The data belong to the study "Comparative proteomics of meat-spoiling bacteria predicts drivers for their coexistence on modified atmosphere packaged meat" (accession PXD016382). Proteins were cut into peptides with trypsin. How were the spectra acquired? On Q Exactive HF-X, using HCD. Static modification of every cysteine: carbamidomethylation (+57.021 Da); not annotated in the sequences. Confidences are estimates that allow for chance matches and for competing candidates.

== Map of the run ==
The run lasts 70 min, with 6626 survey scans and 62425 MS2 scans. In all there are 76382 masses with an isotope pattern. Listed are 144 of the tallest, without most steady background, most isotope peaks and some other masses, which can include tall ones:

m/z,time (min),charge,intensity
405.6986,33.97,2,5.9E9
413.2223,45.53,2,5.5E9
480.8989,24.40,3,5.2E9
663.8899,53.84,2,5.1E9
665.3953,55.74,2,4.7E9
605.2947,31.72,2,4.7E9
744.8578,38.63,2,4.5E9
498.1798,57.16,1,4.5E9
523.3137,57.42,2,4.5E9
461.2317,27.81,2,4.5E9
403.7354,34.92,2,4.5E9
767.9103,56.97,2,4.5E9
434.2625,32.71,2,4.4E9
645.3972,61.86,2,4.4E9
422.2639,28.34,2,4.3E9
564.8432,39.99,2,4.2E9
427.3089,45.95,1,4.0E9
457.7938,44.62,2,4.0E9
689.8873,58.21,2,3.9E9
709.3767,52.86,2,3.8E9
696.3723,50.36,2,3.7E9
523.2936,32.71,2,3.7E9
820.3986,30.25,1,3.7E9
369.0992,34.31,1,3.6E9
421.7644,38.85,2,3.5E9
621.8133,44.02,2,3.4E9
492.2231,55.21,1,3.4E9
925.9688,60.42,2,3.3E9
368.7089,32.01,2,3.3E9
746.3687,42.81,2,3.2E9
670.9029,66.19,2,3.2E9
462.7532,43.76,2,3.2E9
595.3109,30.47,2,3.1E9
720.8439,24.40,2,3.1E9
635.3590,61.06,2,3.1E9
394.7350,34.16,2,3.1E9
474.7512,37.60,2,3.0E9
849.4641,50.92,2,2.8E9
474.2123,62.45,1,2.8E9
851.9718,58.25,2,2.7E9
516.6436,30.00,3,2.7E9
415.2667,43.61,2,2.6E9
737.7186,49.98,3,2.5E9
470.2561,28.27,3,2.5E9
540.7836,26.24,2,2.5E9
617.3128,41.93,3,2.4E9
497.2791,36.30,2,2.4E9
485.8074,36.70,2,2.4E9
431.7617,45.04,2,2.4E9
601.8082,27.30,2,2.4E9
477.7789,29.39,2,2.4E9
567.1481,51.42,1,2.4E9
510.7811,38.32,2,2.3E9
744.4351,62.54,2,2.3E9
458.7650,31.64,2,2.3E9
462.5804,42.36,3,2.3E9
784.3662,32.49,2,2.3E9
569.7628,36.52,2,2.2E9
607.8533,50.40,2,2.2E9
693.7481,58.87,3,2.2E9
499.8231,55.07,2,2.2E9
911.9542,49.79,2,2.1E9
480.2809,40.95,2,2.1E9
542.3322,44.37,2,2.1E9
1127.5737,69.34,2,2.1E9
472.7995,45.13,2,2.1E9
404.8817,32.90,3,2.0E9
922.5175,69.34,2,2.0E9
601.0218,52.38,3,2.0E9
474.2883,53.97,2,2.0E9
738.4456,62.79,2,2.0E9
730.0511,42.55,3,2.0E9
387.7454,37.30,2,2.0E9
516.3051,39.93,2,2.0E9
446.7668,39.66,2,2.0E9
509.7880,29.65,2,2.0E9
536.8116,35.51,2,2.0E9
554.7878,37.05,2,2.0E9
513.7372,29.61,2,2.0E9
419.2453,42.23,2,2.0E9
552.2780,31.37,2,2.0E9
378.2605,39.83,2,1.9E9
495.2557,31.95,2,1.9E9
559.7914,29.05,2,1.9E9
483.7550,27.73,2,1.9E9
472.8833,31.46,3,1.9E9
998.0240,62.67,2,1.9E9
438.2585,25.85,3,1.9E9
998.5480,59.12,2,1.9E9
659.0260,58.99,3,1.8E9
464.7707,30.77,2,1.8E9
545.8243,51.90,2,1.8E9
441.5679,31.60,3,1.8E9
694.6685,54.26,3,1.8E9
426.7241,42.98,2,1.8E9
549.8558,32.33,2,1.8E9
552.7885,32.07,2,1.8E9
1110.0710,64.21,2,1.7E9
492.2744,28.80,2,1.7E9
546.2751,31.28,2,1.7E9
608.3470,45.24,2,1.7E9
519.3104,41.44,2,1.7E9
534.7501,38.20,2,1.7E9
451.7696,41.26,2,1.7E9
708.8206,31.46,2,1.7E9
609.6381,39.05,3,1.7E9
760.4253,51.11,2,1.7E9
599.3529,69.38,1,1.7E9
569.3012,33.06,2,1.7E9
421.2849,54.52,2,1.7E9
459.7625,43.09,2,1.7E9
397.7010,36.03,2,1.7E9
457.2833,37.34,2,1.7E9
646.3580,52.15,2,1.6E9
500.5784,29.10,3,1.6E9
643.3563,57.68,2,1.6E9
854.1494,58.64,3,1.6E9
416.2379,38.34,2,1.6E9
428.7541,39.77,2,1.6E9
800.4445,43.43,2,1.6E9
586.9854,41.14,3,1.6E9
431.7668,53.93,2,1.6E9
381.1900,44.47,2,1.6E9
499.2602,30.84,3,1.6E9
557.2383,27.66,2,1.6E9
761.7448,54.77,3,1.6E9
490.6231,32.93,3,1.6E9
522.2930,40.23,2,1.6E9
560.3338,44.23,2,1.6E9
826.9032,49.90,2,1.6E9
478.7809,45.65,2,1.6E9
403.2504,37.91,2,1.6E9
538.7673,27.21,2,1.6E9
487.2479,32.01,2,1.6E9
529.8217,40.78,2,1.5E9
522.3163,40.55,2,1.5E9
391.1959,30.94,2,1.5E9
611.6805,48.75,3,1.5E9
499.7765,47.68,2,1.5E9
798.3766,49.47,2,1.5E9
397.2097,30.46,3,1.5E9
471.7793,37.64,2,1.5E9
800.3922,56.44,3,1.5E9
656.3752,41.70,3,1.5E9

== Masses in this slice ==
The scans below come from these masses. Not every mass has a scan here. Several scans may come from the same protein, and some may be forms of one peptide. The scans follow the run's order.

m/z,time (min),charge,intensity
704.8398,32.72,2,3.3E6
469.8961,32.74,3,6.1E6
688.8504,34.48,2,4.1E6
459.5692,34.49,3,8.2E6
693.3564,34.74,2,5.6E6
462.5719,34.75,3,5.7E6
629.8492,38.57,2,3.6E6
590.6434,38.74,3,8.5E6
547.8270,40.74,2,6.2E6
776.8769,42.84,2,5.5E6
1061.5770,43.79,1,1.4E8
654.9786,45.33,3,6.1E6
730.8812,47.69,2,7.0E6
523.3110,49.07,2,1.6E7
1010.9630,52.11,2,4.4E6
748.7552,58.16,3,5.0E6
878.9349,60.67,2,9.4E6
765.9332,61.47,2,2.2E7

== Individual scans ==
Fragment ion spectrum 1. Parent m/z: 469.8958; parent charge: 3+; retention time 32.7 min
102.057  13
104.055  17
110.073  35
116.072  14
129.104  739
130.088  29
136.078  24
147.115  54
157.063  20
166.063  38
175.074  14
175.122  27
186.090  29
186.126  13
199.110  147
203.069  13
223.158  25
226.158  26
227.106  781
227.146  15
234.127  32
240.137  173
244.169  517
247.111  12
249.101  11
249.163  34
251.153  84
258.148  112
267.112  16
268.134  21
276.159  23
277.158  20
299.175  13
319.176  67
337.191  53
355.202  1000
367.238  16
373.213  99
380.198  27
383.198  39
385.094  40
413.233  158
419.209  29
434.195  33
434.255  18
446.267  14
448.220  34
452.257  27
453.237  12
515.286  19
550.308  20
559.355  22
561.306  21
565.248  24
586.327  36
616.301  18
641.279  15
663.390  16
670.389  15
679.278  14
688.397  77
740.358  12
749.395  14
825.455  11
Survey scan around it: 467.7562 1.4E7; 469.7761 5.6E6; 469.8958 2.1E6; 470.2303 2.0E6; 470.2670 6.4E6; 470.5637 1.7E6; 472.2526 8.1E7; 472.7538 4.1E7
Best candidate: SDGKVEINMDGSR
Confidence: probable, 90%
Protein: ABC-F family ATP-binding cassette domain-containing protein (RAK27_17765, A0AAW9KBI4)
Annotation: 102.057 [Imm-E], 104.055 [Imm-M], 175.074 [a2], 175.122 [y1], 203.069 [b2], 319.176 [y3], 565.248 [y5], 616.301 [b6]
Probable co-eluting peptide: HLEAVEIK/2 at m/z 469.78, with 147.115 [y1], 251.153 [b2], 380.198 [b3], 550.308 [b5], 559.355 [y5], 688.397 [y6]

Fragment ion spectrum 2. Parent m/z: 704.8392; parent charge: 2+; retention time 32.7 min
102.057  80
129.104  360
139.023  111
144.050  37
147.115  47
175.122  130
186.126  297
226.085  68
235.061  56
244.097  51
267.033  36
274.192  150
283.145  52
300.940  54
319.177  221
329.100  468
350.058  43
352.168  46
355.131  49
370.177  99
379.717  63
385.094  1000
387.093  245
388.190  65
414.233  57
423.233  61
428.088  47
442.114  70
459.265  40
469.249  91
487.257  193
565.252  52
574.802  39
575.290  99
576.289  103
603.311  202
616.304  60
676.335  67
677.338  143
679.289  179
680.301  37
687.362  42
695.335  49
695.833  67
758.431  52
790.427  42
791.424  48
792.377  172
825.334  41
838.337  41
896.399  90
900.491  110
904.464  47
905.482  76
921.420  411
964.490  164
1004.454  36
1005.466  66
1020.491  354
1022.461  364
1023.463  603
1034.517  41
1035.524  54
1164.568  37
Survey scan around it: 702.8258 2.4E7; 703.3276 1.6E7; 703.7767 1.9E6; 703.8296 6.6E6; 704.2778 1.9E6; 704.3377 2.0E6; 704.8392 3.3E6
Best candidate: SDGKVEINMDGSR at M+1
Confidence: secure, 99%
Protein: ABC-F family ATP-binding cassette domain-containing protein (RAK27_17765, A0AAW9KBI4)
Annotation: 102.057 [Imm-E], 175.122 [y1], 319.177 [y3], 370.177 [b4-18], 388.190 [b4], 459.265 [a5], 469.249 [b5-18], 487.257 [b5], 565.252 [b11-17^2+], 574.802 [y10^2+], 603.311 [y11^2+], 616.304 [b6], 679.289 [y6], 695.335 [prec-18^2+], 695.833 [prec-17^2+], 792.377 [y7], 921.420 [y8], 1020.491 [y9]

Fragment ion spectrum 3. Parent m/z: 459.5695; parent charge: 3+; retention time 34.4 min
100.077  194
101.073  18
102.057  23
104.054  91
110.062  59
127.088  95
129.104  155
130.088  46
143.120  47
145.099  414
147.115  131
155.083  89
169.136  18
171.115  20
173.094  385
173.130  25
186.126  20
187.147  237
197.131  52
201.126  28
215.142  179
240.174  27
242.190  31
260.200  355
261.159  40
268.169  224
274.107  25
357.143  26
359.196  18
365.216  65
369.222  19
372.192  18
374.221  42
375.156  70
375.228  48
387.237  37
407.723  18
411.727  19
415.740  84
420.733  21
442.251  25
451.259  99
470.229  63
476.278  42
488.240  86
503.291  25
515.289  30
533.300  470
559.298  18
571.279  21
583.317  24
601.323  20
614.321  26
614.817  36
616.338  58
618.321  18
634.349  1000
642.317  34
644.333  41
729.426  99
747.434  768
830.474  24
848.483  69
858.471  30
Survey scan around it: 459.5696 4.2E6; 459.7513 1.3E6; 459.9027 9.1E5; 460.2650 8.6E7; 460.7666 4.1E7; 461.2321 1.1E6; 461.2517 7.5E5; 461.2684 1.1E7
Best candidate: MQKLEEDLENK
Confidence: probable, 90%
Protein: ABC-F family ATP-binding cassette domain-containing protein (RAK27_17765, A0AAW9KBI4)
Annotation: 101.073 [Imm-Q], 102.057 [Imm-E], 104.054 [Imm-M], 129.104 [y1-18], 130.088 [y1-17], 147.115 [y1], 261.159 [y2], 372.192 [y3-18], 503.291 [y4], 559.298 [y9^2+], 614.321 [y10-18^2+], 614.817 [y10-17^2+], 618.321 [y5]
Probable co-eluting peptide: ATLTGTDLK/2 at m/z 460.26, with 173.094 [b2], 260.200 [y2], 375.228 [y3], 476.278 [y4], 533.300 [y5], 634.349 [y6], 747.434 [y7], 848.483 [y8]

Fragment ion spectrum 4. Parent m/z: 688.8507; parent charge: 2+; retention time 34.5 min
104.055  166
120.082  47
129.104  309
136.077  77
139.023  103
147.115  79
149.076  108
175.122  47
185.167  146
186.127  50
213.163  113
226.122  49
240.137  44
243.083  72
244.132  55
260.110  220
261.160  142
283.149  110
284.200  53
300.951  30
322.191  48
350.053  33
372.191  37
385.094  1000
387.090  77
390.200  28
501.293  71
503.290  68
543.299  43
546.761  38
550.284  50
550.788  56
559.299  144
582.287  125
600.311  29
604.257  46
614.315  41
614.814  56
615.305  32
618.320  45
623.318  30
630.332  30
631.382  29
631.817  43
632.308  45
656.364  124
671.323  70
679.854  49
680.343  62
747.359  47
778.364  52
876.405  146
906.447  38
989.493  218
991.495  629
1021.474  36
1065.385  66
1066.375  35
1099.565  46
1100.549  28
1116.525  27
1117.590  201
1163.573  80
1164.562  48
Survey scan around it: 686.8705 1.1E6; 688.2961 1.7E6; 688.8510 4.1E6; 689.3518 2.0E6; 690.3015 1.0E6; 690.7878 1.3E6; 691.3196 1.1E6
Same neutral mass as scan 3, at another charge and at about the same time. The peaks in common include scan 3's y1, y2, y4, y5 and y9^2+.
Best candidate: MQKLEEDLENK
Confidence: secure, 99%
Protein: ABC-F family ATP-binding cassette domain-containing protein (RAK27_17765, A0AAW9KBI4)
Annotation: 104.055 [Imm-M], 129.104 [y1-18], 147.115 [y1], 243.083 [b2-17], 244.132 [y2-17], 260.110 [b2], 261.160 [y2], 372.191 [y3-18], 390.200 [y3], 501.293 [b4], 503.290 [y4], 550.788 [y9-17^2+], 559.299 [y9^2+], 600.311 [y5-18], 614.814 [y10-17^2+], 618.320 [y5], 630.332 [b5], 680.343 [prec-17^2+], 747.359 [y6], 876.405 [y7], 989.493 [y8], 1117.590 [y9]

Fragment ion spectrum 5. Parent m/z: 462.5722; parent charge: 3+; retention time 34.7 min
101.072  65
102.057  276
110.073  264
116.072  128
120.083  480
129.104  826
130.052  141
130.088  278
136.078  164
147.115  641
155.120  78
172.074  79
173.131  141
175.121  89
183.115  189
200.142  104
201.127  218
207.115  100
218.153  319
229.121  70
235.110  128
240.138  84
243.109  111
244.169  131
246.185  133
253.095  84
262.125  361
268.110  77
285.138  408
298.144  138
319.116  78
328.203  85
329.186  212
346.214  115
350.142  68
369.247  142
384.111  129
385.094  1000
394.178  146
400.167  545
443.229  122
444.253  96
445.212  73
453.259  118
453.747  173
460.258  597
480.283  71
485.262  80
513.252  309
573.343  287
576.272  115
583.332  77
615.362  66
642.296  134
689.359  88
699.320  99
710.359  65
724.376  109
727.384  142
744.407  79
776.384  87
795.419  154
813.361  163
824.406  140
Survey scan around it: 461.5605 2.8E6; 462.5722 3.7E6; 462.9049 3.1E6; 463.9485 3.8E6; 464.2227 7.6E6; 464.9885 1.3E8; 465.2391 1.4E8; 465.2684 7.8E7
Best candidate: FHDLEGNLNQAK
Confidence: secure, 99%
Protein: a variant or close relative of ABC-F family ATP-binding cassette domain-containing protein (RAK27_17765, A0AAW9KBI4)
Annotation: 101.072 [Imm-Q], 102.057 [Imm-E], 110.073 [Imm-H], 120.083 [Imm-F], 129.104 [y1-18], 130.088 [y1-17], 147.115 [y1], 172.074 [int(GN)], 200.142 [y2-18], 201.127 [y2-17], 218.153 [y2], 229.121 [int(DL)], 253.095 [int(HD)], 285.138 [b2], 328.203 [y3-18], 329.186 [y3-17], 346.214 [y3], 400.167 [b3], 443.229 [y4-17], 460.258 [y4], 485.262 [y9-17^2+], 513.252 [b4], 573.343 [y5], 576.272 [b10-17^2+], 642.296 [b5], 699.320 [b6], 727.384 [y7-17], 744.407 [y7], 813.361 [b7]

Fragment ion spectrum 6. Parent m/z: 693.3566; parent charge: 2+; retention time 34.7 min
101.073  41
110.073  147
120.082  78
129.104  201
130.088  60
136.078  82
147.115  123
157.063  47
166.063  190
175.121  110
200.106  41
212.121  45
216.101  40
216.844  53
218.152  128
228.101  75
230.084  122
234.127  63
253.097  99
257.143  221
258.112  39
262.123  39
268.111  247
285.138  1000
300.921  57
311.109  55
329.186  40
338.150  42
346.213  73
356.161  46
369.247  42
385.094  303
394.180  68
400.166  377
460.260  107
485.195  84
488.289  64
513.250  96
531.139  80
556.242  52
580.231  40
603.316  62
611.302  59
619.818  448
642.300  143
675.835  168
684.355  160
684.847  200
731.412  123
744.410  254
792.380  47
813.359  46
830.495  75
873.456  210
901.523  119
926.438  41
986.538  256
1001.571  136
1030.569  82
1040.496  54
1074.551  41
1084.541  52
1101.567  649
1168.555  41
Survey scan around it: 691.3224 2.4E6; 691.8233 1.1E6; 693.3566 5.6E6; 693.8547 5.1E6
The same neutral mass as scan 5, at another charge and at about the same time. The peaks in common include scan 5's b4, b5, b7, y1, y2, y3, y4 and y7.
Best candidate: FHDLEGNLNQAK
Confidence: secure, 99%
Protein: a variant or close relative of ABC-F family ATP-binding cassette domain-containing protein (RAK27_17765, A0AAW9KBI4)
Annotation: 101.073 [Imm-Q], 110.073 [Imm-H], 120.082 [Imm-F], 129.104 [y1-18], 130.088 [y1-17], 147.115 [y1], 200.106 [int(QA)], 218.152 [y2], 253.097 [int(HD)], 257.143 [a2], 285.138 [b2], 329.186 [y3-17], 346.213 [y3], 400.166 [b3], 460.260 [y4], 513.250 [b4], 611.302 [y11-17^2+], 619.818 [y11^2+], 642.300 [b5], 684.355 [prec-18^2+], 684.847 [prec-17^2+], 744.410 [y7], 813.359 [b7], 873.456 [y8], 926.438 [b8], 986.538 [y9], 1040.496 [b9], 1084.541 [y10-17], 1101.567 [y10], 1168.555 [b10]

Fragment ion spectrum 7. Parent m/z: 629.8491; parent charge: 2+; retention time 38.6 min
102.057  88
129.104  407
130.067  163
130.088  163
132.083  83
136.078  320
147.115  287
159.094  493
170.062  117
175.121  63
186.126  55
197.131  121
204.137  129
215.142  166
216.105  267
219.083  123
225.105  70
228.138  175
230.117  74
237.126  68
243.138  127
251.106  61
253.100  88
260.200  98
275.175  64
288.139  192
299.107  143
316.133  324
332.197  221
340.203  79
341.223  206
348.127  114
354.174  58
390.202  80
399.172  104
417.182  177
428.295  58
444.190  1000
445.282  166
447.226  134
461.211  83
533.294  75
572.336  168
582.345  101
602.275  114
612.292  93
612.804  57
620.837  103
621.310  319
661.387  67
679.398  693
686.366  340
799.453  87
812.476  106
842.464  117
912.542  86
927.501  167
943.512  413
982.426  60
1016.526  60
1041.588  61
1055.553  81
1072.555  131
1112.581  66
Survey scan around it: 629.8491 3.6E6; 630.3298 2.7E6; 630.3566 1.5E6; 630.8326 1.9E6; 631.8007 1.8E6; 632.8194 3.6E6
Best candidate: DRIGISGLN[+0.9840]GAGK
Confidence: secure, 99%
Protein: ABC-F family ATP-binding cassette domain-containing protein (RAK27_17765, A0AAW9KBI4)
Annotation: 129.104 [y1-18], 130.088 [y1-17], 147.115 [y1], 186.126 [y2-18], 204.137 [y2], 275.175 [y3], 332.197 [y4], 447.226 [y5], 572.336 [y12^2+], 812.476 [b8], 927.501 [b9], 1055.553 [b11], 1112.581 [b12]

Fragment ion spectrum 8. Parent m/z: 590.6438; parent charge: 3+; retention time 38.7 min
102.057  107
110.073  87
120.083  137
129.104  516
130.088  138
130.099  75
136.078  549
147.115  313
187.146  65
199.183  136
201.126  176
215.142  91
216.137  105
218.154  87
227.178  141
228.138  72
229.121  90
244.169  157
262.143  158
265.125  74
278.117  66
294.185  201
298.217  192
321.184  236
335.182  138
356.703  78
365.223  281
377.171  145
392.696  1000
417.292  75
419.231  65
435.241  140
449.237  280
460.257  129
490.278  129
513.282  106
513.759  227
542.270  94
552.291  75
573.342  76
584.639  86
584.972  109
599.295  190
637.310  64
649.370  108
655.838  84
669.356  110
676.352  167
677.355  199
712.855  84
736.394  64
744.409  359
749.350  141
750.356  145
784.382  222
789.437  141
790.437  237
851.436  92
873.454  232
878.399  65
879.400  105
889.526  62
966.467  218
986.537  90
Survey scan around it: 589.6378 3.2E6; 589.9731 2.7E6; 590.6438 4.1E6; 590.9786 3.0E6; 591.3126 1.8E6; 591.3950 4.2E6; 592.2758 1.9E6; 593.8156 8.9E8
Relative to scan 6, the neutral mass is about 384.21 Da heavier. Recurring here: that scan's y1, y2, y4, y7, y8 and y9. Moved by the same mass: that scan's b2 to 669.356 (b5 here), b3 to 784.382 (b6 here).
Best candidate: IDRFHDLEGNLNQAK
Confidence: secure, 99%
Protein: a variant or close relative of ABC-F family ATP-binding cassette domain-containing protein (RAK27_17765, A0AAW9KBI4)
Annotation: 102.057 [Imm-E], 110.073 [Imm-H], 120.083 [Imm-F], 129.104 [y1-18], 130.088 [y1-17], 147.115 [y1], 201.126 [a2], 218.154 [y2], 228.138 [int(NL)], 229.121 [b2], 335.182 [b5^2+], 392.696 [b6^2+], 449.237 [b7^2+], 460.257 [y4], 513.759 [b8^2+], 542.270 [b9^2+], 573.342 [y5], 584.639 [prec-18^3+], 584.972 [prec-17^3+], 599.295 [b10^2+], 655.838 [b11^2+], 669.356 [b5], 712.855 [b12^2+], 744.409 [y7], 784.382 [b6], 873.454 [y8], 986.537 [y9]
Probable co-eluting peptide: RNEIYLVEGDSAGGSAK/3 at m/z 589.30, with 419.231 [y5], 513.282 [b4], 676.352 [b5], 749.350 [y9], 789.437 [b6], 878.399 [y10]

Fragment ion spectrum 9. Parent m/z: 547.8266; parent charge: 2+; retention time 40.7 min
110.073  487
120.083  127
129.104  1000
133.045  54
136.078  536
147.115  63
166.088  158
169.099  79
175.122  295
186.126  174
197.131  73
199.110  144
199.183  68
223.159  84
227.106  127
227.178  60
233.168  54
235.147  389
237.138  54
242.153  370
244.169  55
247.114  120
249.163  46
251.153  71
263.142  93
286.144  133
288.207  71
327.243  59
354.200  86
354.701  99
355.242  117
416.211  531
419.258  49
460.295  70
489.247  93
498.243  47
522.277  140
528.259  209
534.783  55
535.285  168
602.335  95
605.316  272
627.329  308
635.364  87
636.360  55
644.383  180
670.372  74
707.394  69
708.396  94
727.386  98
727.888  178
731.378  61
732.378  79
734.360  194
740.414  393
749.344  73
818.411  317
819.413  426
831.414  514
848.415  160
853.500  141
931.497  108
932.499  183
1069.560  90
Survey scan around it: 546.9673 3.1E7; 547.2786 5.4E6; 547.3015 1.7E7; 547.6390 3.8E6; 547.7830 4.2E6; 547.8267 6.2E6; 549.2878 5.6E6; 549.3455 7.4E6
Best candidate: GALLLVTHDR
Confidence: secure, 99%
Protein: ABC-F family ATP-binding cassette domain-containing protein (RAK27_17765, A0AAW9KBI4)
Annotation: 110.073 [Imm-H], 175.122 [y1], 242.153 [b3], 327.243 [a4], 355.242 [b4], 528.259 [y4], 627.329 [y5], 740.414 [y6], 853.500 [y7]
Probable co-eluting peptide: GKDGLVHISELANER/3 at m/z 546.63, with 186.126 [b2], 489.247 [y4], 602.335 [y5], 707.394 [b7], 731.378 [y6], 818.411 [y7], 931.497 [y8]

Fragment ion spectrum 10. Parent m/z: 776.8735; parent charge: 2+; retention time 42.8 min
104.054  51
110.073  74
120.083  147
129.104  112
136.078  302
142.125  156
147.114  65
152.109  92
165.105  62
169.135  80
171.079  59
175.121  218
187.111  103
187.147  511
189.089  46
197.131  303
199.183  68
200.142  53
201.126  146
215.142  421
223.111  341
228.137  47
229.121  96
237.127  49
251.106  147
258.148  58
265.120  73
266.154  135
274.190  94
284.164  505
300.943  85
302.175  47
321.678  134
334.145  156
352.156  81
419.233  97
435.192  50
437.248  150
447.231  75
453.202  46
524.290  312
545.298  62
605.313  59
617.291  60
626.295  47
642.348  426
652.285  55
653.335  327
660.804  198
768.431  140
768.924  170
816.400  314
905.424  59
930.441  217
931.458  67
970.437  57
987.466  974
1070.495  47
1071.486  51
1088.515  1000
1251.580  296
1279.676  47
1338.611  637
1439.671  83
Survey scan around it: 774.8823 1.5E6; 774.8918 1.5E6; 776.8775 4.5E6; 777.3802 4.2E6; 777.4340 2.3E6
Best candidate: LTSYTGNYESYVR
Confidence: probable, 90%
Protein: ABC-F family ATP-binding cassette domain-containing protein (RAK27_17765, A0AAW9KBI4)
Annotation: 136.078 [Imm-Y], 171.079 [int(TS-18)], 175.121 [y1], 187.147 [a2], 189.089 [int(TS)], 197.131 [b2-18], 215.142 [b2], 223.111 [int(SY-28)], 237.127 [int(YT-28)], 251.106 [int(SY)], 265.120 [int(YT)], 274.190 [y2], 284.164 [b3-18], 302.175 [b3], 334.145 [int(TSY-18)], 352.156 [int(TSY)], 447.231 [b4-18], 453.202 [int(TSYT)], 524.290 [y4], 617.291 [y10-18^2+], 626.295 [y10^2+], 653.335 [y5], 660.804 [y11-18^2+], 816.400 [y6], 930.441 [y7], 970.437 [y8-17], 987.466 [y8], 1070.495 [y9-18], 1071.486 [y9-17], 1088.515 [y9], 1251.580 [y10], 1338.611 [y11], 1439.671 [y12]

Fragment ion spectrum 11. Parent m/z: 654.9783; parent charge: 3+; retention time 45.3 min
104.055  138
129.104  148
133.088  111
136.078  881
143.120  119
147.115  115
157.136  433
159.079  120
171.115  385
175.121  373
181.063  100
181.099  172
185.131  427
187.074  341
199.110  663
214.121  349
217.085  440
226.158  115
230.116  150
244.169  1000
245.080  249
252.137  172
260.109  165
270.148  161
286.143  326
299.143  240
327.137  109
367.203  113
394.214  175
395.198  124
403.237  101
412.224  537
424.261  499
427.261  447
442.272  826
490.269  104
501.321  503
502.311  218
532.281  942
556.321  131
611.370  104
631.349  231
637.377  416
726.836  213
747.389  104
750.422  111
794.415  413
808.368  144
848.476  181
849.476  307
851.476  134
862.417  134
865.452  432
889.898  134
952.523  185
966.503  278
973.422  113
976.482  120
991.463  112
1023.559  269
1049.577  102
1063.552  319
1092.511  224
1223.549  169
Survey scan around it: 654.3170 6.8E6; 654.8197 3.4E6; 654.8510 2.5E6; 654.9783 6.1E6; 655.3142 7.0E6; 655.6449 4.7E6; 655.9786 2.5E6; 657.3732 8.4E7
Best candidate: IAYYTQMTEDMDPTKR
Confidence: secure, 99%
Protein: ABC-F family ATP-binding cassette domain-containing protein (RAK27_17765, A0AAW9KBI4)
Annotation: 104.055 [Imm-M], 136.078 [Imm-Y], 157.136 [a2], 175.121 [y1], 185.131 [b2], 501.321 [y4], 726.836 [y12^2+], 747.389 [y6], 808.368 [y13^2+], 862.417 [y7], 889.898 [y14^2+], 991.463 [y8], 1092.511 [y9], 1223.549 [y10]
Probable co-eluting peptide: DAVATTFLNQTK/2 at m/z 654.85, with 147.115 [y1], 187.074 [b2], 286.143 [b3], 490.269 [y4], 750.422 [y6], 851.476 [y7], 952.523 [y8], 1023.559 [y9]

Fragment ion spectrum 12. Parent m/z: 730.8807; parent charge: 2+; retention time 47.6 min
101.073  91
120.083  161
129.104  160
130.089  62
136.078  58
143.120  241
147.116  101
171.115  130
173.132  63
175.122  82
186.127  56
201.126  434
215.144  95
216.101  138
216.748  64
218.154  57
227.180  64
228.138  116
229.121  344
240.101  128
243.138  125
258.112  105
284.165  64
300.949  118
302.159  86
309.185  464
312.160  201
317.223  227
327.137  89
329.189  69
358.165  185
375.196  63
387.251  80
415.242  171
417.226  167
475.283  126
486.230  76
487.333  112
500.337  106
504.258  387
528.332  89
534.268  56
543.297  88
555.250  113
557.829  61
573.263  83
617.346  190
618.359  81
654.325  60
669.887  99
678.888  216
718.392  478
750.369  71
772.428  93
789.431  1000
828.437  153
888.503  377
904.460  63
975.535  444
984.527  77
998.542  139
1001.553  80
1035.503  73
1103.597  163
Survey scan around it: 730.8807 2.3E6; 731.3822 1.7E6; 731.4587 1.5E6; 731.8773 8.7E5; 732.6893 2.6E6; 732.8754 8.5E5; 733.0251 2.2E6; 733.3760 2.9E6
Best candidate: DLEQSVATLSGGQR
Confidence: secure, 99%
Protein: ABC-F family ATP-binding cassette domain-containing protein (RAK27_17765, A0AAW9KBI4)
Annotation: 101.073 [Imm-Q], 143.120 [int(VA-28)], 171.115 [int(VA)], 175.122 [y1], 201.126 [a2], 215.144 [int(TL)], 216.101 [int(QS)], 229.121 [b2], 240.101 [int(EQ-18)], 243.138 [int(LE)], 258.112 [int(EQ)], 358.165 [b3], 417.226 [y4], 486.230 [b4], 504.258 [y5], 543.297 [y11-18^2+], 555.250 [b5-18], 573.263 [b5], 617.346 [y6], 654.325 [b6-18], 718.392 [y7], 789.431 [y8], 888.503 [y9], 975.535 [y10], 1103.597 [y11]

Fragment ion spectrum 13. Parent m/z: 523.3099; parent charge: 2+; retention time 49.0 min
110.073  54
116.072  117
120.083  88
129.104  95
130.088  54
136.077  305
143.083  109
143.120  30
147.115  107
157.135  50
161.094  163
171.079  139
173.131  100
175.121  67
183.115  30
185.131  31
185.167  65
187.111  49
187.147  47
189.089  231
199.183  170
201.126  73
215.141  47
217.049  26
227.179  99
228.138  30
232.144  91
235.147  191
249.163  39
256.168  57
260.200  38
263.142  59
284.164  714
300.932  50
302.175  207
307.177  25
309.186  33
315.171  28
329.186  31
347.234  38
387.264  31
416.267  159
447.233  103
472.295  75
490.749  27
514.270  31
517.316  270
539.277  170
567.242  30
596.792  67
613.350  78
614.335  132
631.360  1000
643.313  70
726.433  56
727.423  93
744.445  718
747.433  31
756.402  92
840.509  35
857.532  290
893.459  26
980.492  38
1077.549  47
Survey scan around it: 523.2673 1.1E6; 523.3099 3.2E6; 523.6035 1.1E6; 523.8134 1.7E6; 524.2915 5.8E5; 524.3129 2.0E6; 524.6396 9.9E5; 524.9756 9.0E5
Best candidate: STLLNTLAGR
Confidence: secure, 99%
Protein: ABC-F family ATP-binding cassette domain-containing protein (RAK27_17765, A0AAW9KBI4)
Annotation: 157.135 [int(LA-28)], 161.094 [a2], 171.079 [b2-18], 175.121 [y1], 185.131 [int(LA)], 187.147 [int(TL-28)], 189.089 [b2], 199.183 [int(LL-28)], 215.141 [int(TL)], 227.179 [int(LL)], 228.138 [int(LN)], 232.144 [y2], 284.164 [b3-18], 302.175 [b3], 307.177 [y6-18^2+], 329.186 [int(LNT)], 416.267 [y4], 517.316 [y5], 613.350 [y6-18], 614.335 [y6-17], 631.360 [y6], 726.433 [y7-18], 727.423 [y7-17], 744.445 [y7], 840.509 [y8-17], 857.532 [y8]

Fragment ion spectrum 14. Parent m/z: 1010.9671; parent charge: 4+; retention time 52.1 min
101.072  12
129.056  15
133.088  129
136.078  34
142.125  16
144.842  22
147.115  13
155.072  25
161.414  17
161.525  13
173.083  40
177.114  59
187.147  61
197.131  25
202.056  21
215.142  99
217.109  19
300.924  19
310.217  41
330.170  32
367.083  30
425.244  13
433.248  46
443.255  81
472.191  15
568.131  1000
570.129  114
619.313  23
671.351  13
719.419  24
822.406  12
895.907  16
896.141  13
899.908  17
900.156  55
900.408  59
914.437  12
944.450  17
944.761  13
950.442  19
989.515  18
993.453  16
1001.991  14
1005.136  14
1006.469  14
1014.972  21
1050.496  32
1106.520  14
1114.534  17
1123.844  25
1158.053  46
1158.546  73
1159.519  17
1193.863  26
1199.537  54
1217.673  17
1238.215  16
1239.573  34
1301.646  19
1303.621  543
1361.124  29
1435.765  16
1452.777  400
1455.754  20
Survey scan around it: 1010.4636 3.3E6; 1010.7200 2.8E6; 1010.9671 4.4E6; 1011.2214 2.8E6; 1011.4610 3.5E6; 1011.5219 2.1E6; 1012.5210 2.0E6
Best candidate: LTLDPMNENYQN[+0.9840]QYSQAEQEMNRHDAWIADTNAK at M+1
Confidence: uncertain, 50%
Runners-up: LTLDPMNEN[+0.9840]YQNQYSQAEQEMNRHDAWIADTNAK at M+1 - outside chance, 10%; LTLDPMNENYQNQYSQAEQEMNRHDAWIADTNAK at M+2 - outside chance, 10%; LTLDPMNENYQNQ[+0.9840]YSQAEQEMNRHDAWIADTNAK at M+1 - outside chance, 10%
Deamidation and a 13C precursor both add about 1 Da.
Protein: ABC-F family ATP-binding cassette domain-containing protein (RAK27_17765, A0AAW9KBI4)
Annotation (first sequence): 101.072 [Imm-Q], 136.078 [Imm-Y], 147.115 [y1], 187.147 [a2], 197.131 [b2-18], 215.142 [b2], 310.217 [b3-18], 425.244 [b4-18], 433.248 [y4], 443.255 [b4], 619.313 [y6], 671.351 [b6], 914.437 [b8], 950.442 [y16^2+], 989.515 [y9], 1006.469 [y17-17^2+], 1014.972 [y17^2+], 1050.496 [y18^2+], 1114.534 [y19^2+], 1123.844 [y28^3+], 1158.053 [y20^2+], 1158.546 [y20^2+ M+1], 1238.215 [y31^3+], 1239.573 [y21^2+], 1303.621 [y22^2+], 1361.124 [y23^2+]

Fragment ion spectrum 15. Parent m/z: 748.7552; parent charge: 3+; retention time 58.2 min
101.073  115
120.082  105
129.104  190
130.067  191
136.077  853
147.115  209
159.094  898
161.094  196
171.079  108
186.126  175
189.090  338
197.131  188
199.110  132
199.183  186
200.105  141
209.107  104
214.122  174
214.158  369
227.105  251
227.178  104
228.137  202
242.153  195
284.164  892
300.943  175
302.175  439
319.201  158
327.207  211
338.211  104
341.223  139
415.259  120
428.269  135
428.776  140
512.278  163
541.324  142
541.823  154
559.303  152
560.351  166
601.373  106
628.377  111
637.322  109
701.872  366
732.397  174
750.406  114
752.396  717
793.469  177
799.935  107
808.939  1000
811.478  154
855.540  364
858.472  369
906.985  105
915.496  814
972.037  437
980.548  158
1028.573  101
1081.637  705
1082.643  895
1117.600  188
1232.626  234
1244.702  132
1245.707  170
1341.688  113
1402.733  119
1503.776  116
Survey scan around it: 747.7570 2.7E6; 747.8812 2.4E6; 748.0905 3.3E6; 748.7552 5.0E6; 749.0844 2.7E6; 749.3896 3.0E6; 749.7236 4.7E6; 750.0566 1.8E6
Best candidate: TSLLNVLTGIDGAEKGDIQTAK
Confidence: secure, 99%
Protein: ABC-F family ATP-binding cassette domain-containing protein (RAK27_17765, A0AAW9KBI4)
Annotation: 101.073 [Imm-Q], 129.104 [y1-18], 147.115 [y1], 161.094 [a2], 171.079 [b2-18], 186.126 [int(KG)], 189.090 [b2], 199.183 [int(LL-28)], 214.122 [int(NV)], 214.158 [int(IQ-28)], 227.178 [int(LL)], 228.137 [int(LN)], 242.153 [int(IQ)], 284.164 [b3-18], 302.175 [b3], 319.201 [y3], 327.207 [int(LNV)], 341.223 [int(LLN)], 415.259 [b4], 512.278 [b5-17], 559.303 [y11^2+], 560.351 [y5], 628.377 [b6], 701.872 [y14^2+], 732.397 [y7], 752.396 [y15^2+], 799.935 [y16-18^2+], 808.939 [y16^2+], 858.472 [y17^2+], 906.985 [y18-17^2+], 915.496 [y18^2+], 972.037 [y19^2+], 1028.573 [y20^2+], 1117.600 [y11], 1232.626 [y12], 1402.733 [y14], 1503.776 [y15]

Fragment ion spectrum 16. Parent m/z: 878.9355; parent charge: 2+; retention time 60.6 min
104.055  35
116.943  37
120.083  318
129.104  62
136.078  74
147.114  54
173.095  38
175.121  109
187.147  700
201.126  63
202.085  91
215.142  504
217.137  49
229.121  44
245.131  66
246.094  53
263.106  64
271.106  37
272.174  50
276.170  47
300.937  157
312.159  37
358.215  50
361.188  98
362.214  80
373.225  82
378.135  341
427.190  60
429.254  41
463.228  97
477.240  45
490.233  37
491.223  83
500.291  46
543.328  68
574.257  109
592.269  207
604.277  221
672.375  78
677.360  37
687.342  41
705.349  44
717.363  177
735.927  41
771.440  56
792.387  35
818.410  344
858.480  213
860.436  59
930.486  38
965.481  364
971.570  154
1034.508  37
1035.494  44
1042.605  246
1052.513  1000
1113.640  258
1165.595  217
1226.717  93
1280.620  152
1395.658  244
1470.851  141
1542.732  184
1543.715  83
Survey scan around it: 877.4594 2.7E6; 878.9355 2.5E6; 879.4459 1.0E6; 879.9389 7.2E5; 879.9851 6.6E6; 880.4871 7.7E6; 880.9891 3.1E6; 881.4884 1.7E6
Best candidate: TLFDDISFTINEGER
Confidence: secure, 99%
Protein: ABC-F family ATP-binding cassette domain-containing protein (RAK27_17765, A0AAW9KBI4)
Annotation: 120.083 [Imm-F], 175.121 [y1], 187.147 [a2], 201.126 [int(IS)], 215.142 [b2], 229.121 [int(DI)], 263.106 [int(FD)], 361.188 [y3], 362.214 [b3], 378.135 [int(FDD)], 463.228 [int(DISF)], 477.240 [b4], 490.233 [y4], 491.223 [int(LFDD)], 574.257 [b5-18], 592.269 [b5], 604.277 [y5], 677.360 [a6], 687.342 [b6-18], 705.349 [b6], 717.363 [y6], 792.387 [b7], 818.410 [y7], 965.481 [y8], 1034.508 [y9-18], 1035.494 [y9-17], 1052.513 [y9], 1165.595 [y10], 1280.620 [y11], 1395.658 [y12], 1542.732 [y13]

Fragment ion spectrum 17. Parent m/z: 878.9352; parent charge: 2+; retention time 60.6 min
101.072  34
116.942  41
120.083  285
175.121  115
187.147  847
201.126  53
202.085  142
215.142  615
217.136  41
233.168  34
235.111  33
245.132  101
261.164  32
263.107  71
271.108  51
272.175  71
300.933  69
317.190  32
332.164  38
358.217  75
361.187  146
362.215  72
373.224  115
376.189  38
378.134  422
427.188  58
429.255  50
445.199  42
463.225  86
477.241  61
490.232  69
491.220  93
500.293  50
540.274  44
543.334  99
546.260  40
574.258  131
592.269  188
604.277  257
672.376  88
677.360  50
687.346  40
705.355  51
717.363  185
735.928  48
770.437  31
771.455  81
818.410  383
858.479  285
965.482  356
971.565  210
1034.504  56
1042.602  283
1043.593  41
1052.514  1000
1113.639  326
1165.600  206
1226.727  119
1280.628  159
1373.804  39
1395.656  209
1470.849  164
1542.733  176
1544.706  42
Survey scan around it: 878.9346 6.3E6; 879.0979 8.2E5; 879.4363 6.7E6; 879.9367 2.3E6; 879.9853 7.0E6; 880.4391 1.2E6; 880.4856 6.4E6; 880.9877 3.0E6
Same precursor as scan 16 and at about the same time. Recurring here: that scan's y6, y7, y8, y9, y10, y11, y12 and y13.
Best candidate: TLFDDISFTINEGER
Confidence: secure, 99%
Protein: ABC-F family ATP-binding cassette domain-containing protein (RAK27_17765, A0AAW9KBI4)
Annotation: 120.083 [Imm-F], 175.121 [y1], 187.147 [a2], 201.126 [int(IS)], 215.142 [b2], 233.168 [int(LF-28)], 235.111 [int(SF)], 261.164 [int(LF)], 263.107 [int(FD)], 361.187 [y3], 362.215 [b3], 376.189 [int(LFD)], 378.134 [int(FDD)], 463.225 [int(DISF)], 477.241 [b4], 490.232 [y4], 491.220 [int(LFDD)], 574.258 [b5-18], 592.269 [b5], 604.277 [y5], 677.360 [a6], 687.346 [b6-18], 705.355 [b6], 717.363 [y6], 818.410 [y7], 965.482 [y8], 1034.504 [y9-18], 1052.514 [y9], 1165.600 [y10], 1280.628 [y11], 1395.656 [y12], 1542.733 [y13]

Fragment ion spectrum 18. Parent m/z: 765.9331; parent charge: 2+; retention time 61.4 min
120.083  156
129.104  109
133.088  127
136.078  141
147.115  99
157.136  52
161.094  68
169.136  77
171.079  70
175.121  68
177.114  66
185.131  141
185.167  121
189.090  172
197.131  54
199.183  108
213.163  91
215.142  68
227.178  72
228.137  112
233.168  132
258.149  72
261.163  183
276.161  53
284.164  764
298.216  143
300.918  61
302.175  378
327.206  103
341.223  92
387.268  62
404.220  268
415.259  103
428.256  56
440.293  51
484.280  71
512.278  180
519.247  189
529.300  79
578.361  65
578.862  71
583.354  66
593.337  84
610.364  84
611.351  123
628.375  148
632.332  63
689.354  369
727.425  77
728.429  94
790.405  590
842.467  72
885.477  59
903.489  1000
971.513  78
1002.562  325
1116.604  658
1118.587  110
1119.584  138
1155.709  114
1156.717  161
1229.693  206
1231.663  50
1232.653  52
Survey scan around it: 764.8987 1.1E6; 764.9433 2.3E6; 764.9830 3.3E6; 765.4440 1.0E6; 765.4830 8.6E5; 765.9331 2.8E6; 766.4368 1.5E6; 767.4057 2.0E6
Compared with scan 15, the neutral mass is about 713.39 Da lighter. Shared peaks include scan 15's b2, b3, b4, b6 and y1. Shifted by that mass: scan 15's y12 to 519.247 (y5 here), y14 to 689.354 (y7 here).
Best candidate: TSLLNVLTGIDGAEK
Confidence: secure, 99%
Protein: ABC-F family ATP-binding cassette domain-containing protein (RAK27_17765, A0AAW9KBI4)
Annotation: 129.104 [y1-18], 147.115 [y1], 161.094 [a2], 171.079 [b2-18], 185.167 [int(VL-28)], 189.090 [b2], 197.131 [int(LT-18)], 199.183 [int(LL-28)], 213.163 [int(VL)], 215.142 [int(LT)], 227.178 [int(LL)], 228.137 [int(LN)], 258.149 [y2-18], 276.161 [y2], 284.164 [b3-18], 302.175 [b3], 327.206 [int(LNV)], 341.223 [int(LLN)], 387.268 [a4], 404.220 [y4], 415.259 [b4], 428.256 [int(SLLN)], 440.293 [int(LLNV)], 512.278 [b5-17], 519.247 [y5], 529.300 [b5], 610.364 [b6-18], 611.351 [b6-17], 628.375 [b6], 632.332 [y6], 689.354 [y7], 790.405 [y8], 885.477 [y9-18], 903.489 [y9], 1002.562 [y10], 1116.604 [y11], 1229.693 [y12]

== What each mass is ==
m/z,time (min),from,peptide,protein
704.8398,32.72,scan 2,SDGKVEINMDGSR at M+1,ABC-F family ATP-binding cassette domain-containing protein (A0AAW9KBI4)
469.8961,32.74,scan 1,SDGKVEINMDGSR,ABC-F family ATP-binding cassette domain-containing protein (A0AAW9KBI4)
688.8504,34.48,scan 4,MQKLEEDLENK,ABC-F family ATP-binding cassette domain-containing protein (A0AAW9KBI4)
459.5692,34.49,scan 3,MQKLEEDLENK,ABC-F family ATP-binding cassette domain-containing protein (A0AAW9KBI4)
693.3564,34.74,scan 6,FHDLEGNLNQAK,a variant or close relative of ABC-F family ATP-binding cassette domain-containing protein (A0AAW9KBI4)
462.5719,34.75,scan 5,FHDLEGNLNQAK,a variant or close relative of ABC-F family ATP-binding cassette domain-containing protein (A0AAW9KBI4)
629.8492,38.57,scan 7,DRIGISGLN[+0.9840]GAGK,ABC-F family ATP-binding cassette domain-containing protein (A0AAW9KBI4)
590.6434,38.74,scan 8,IDRFHDLEGNLNQAK,a variant or close relative of ABC-F family ATP-binding cassette domain-containing protein (A0AAW9KBI4)
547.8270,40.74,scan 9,GALLLVTHDR,ABC-F family ATP-binding cassette domain-containing protein (A0AAW9KBI4)
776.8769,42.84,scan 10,LTSYTGNYESYVR,ABC-F family ATP-binding cassette domain-containing protein (A0AAW9KBI4)
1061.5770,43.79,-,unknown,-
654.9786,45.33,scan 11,IAYYTQMTEDMDPTKR,ABC-F family ATP-binding cassette domain-containing protein (A0AAW9KBI4)
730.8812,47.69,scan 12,DLEQSVATLSGGQR,ABC-F family ATP-binding cassette domain-containing protein (A0AAW9KBI4)
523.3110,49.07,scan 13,STLLNTLAGR,ABC-F family ATP-binding cassette domain-containing protein (A0AAW9KBI4)
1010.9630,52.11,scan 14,LTLDPMNENYQN[+0.9840]QYSQAEQEMNRHDAWIADTNAK at M+1 (uncertain),ABC-F family ATP-binding cassette domain-containing protein (A0AAW9KBI4)
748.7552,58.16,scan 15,TSLLNVLTGIDGAEKGDIQTAK,ABC-F family ATP-binding cassette domain-containing protein (A0AAW9KBI4)
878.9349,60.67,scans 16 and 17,TLFDDISFTINEGER,ABC-F family ATP-binding cassette domain-containing protein (A0AAW9KBI4)
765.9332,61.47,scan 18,TSLLNVLTGIDGAEK,ABC-F family ATP-binding cassette domain-containing protein (A0AAW9KBI4)

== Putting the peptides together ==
- Scans 1, 2, 3, 4, 5, 6, 7, 8, 9, 10, 11, 12, 13, 14, 15, 16, 17 and 18: 14 peptides of ABC-F family ATP-binding cassette domain-containing protein (RAK27_17765, A0AAW9KBI4) or of its close relatives.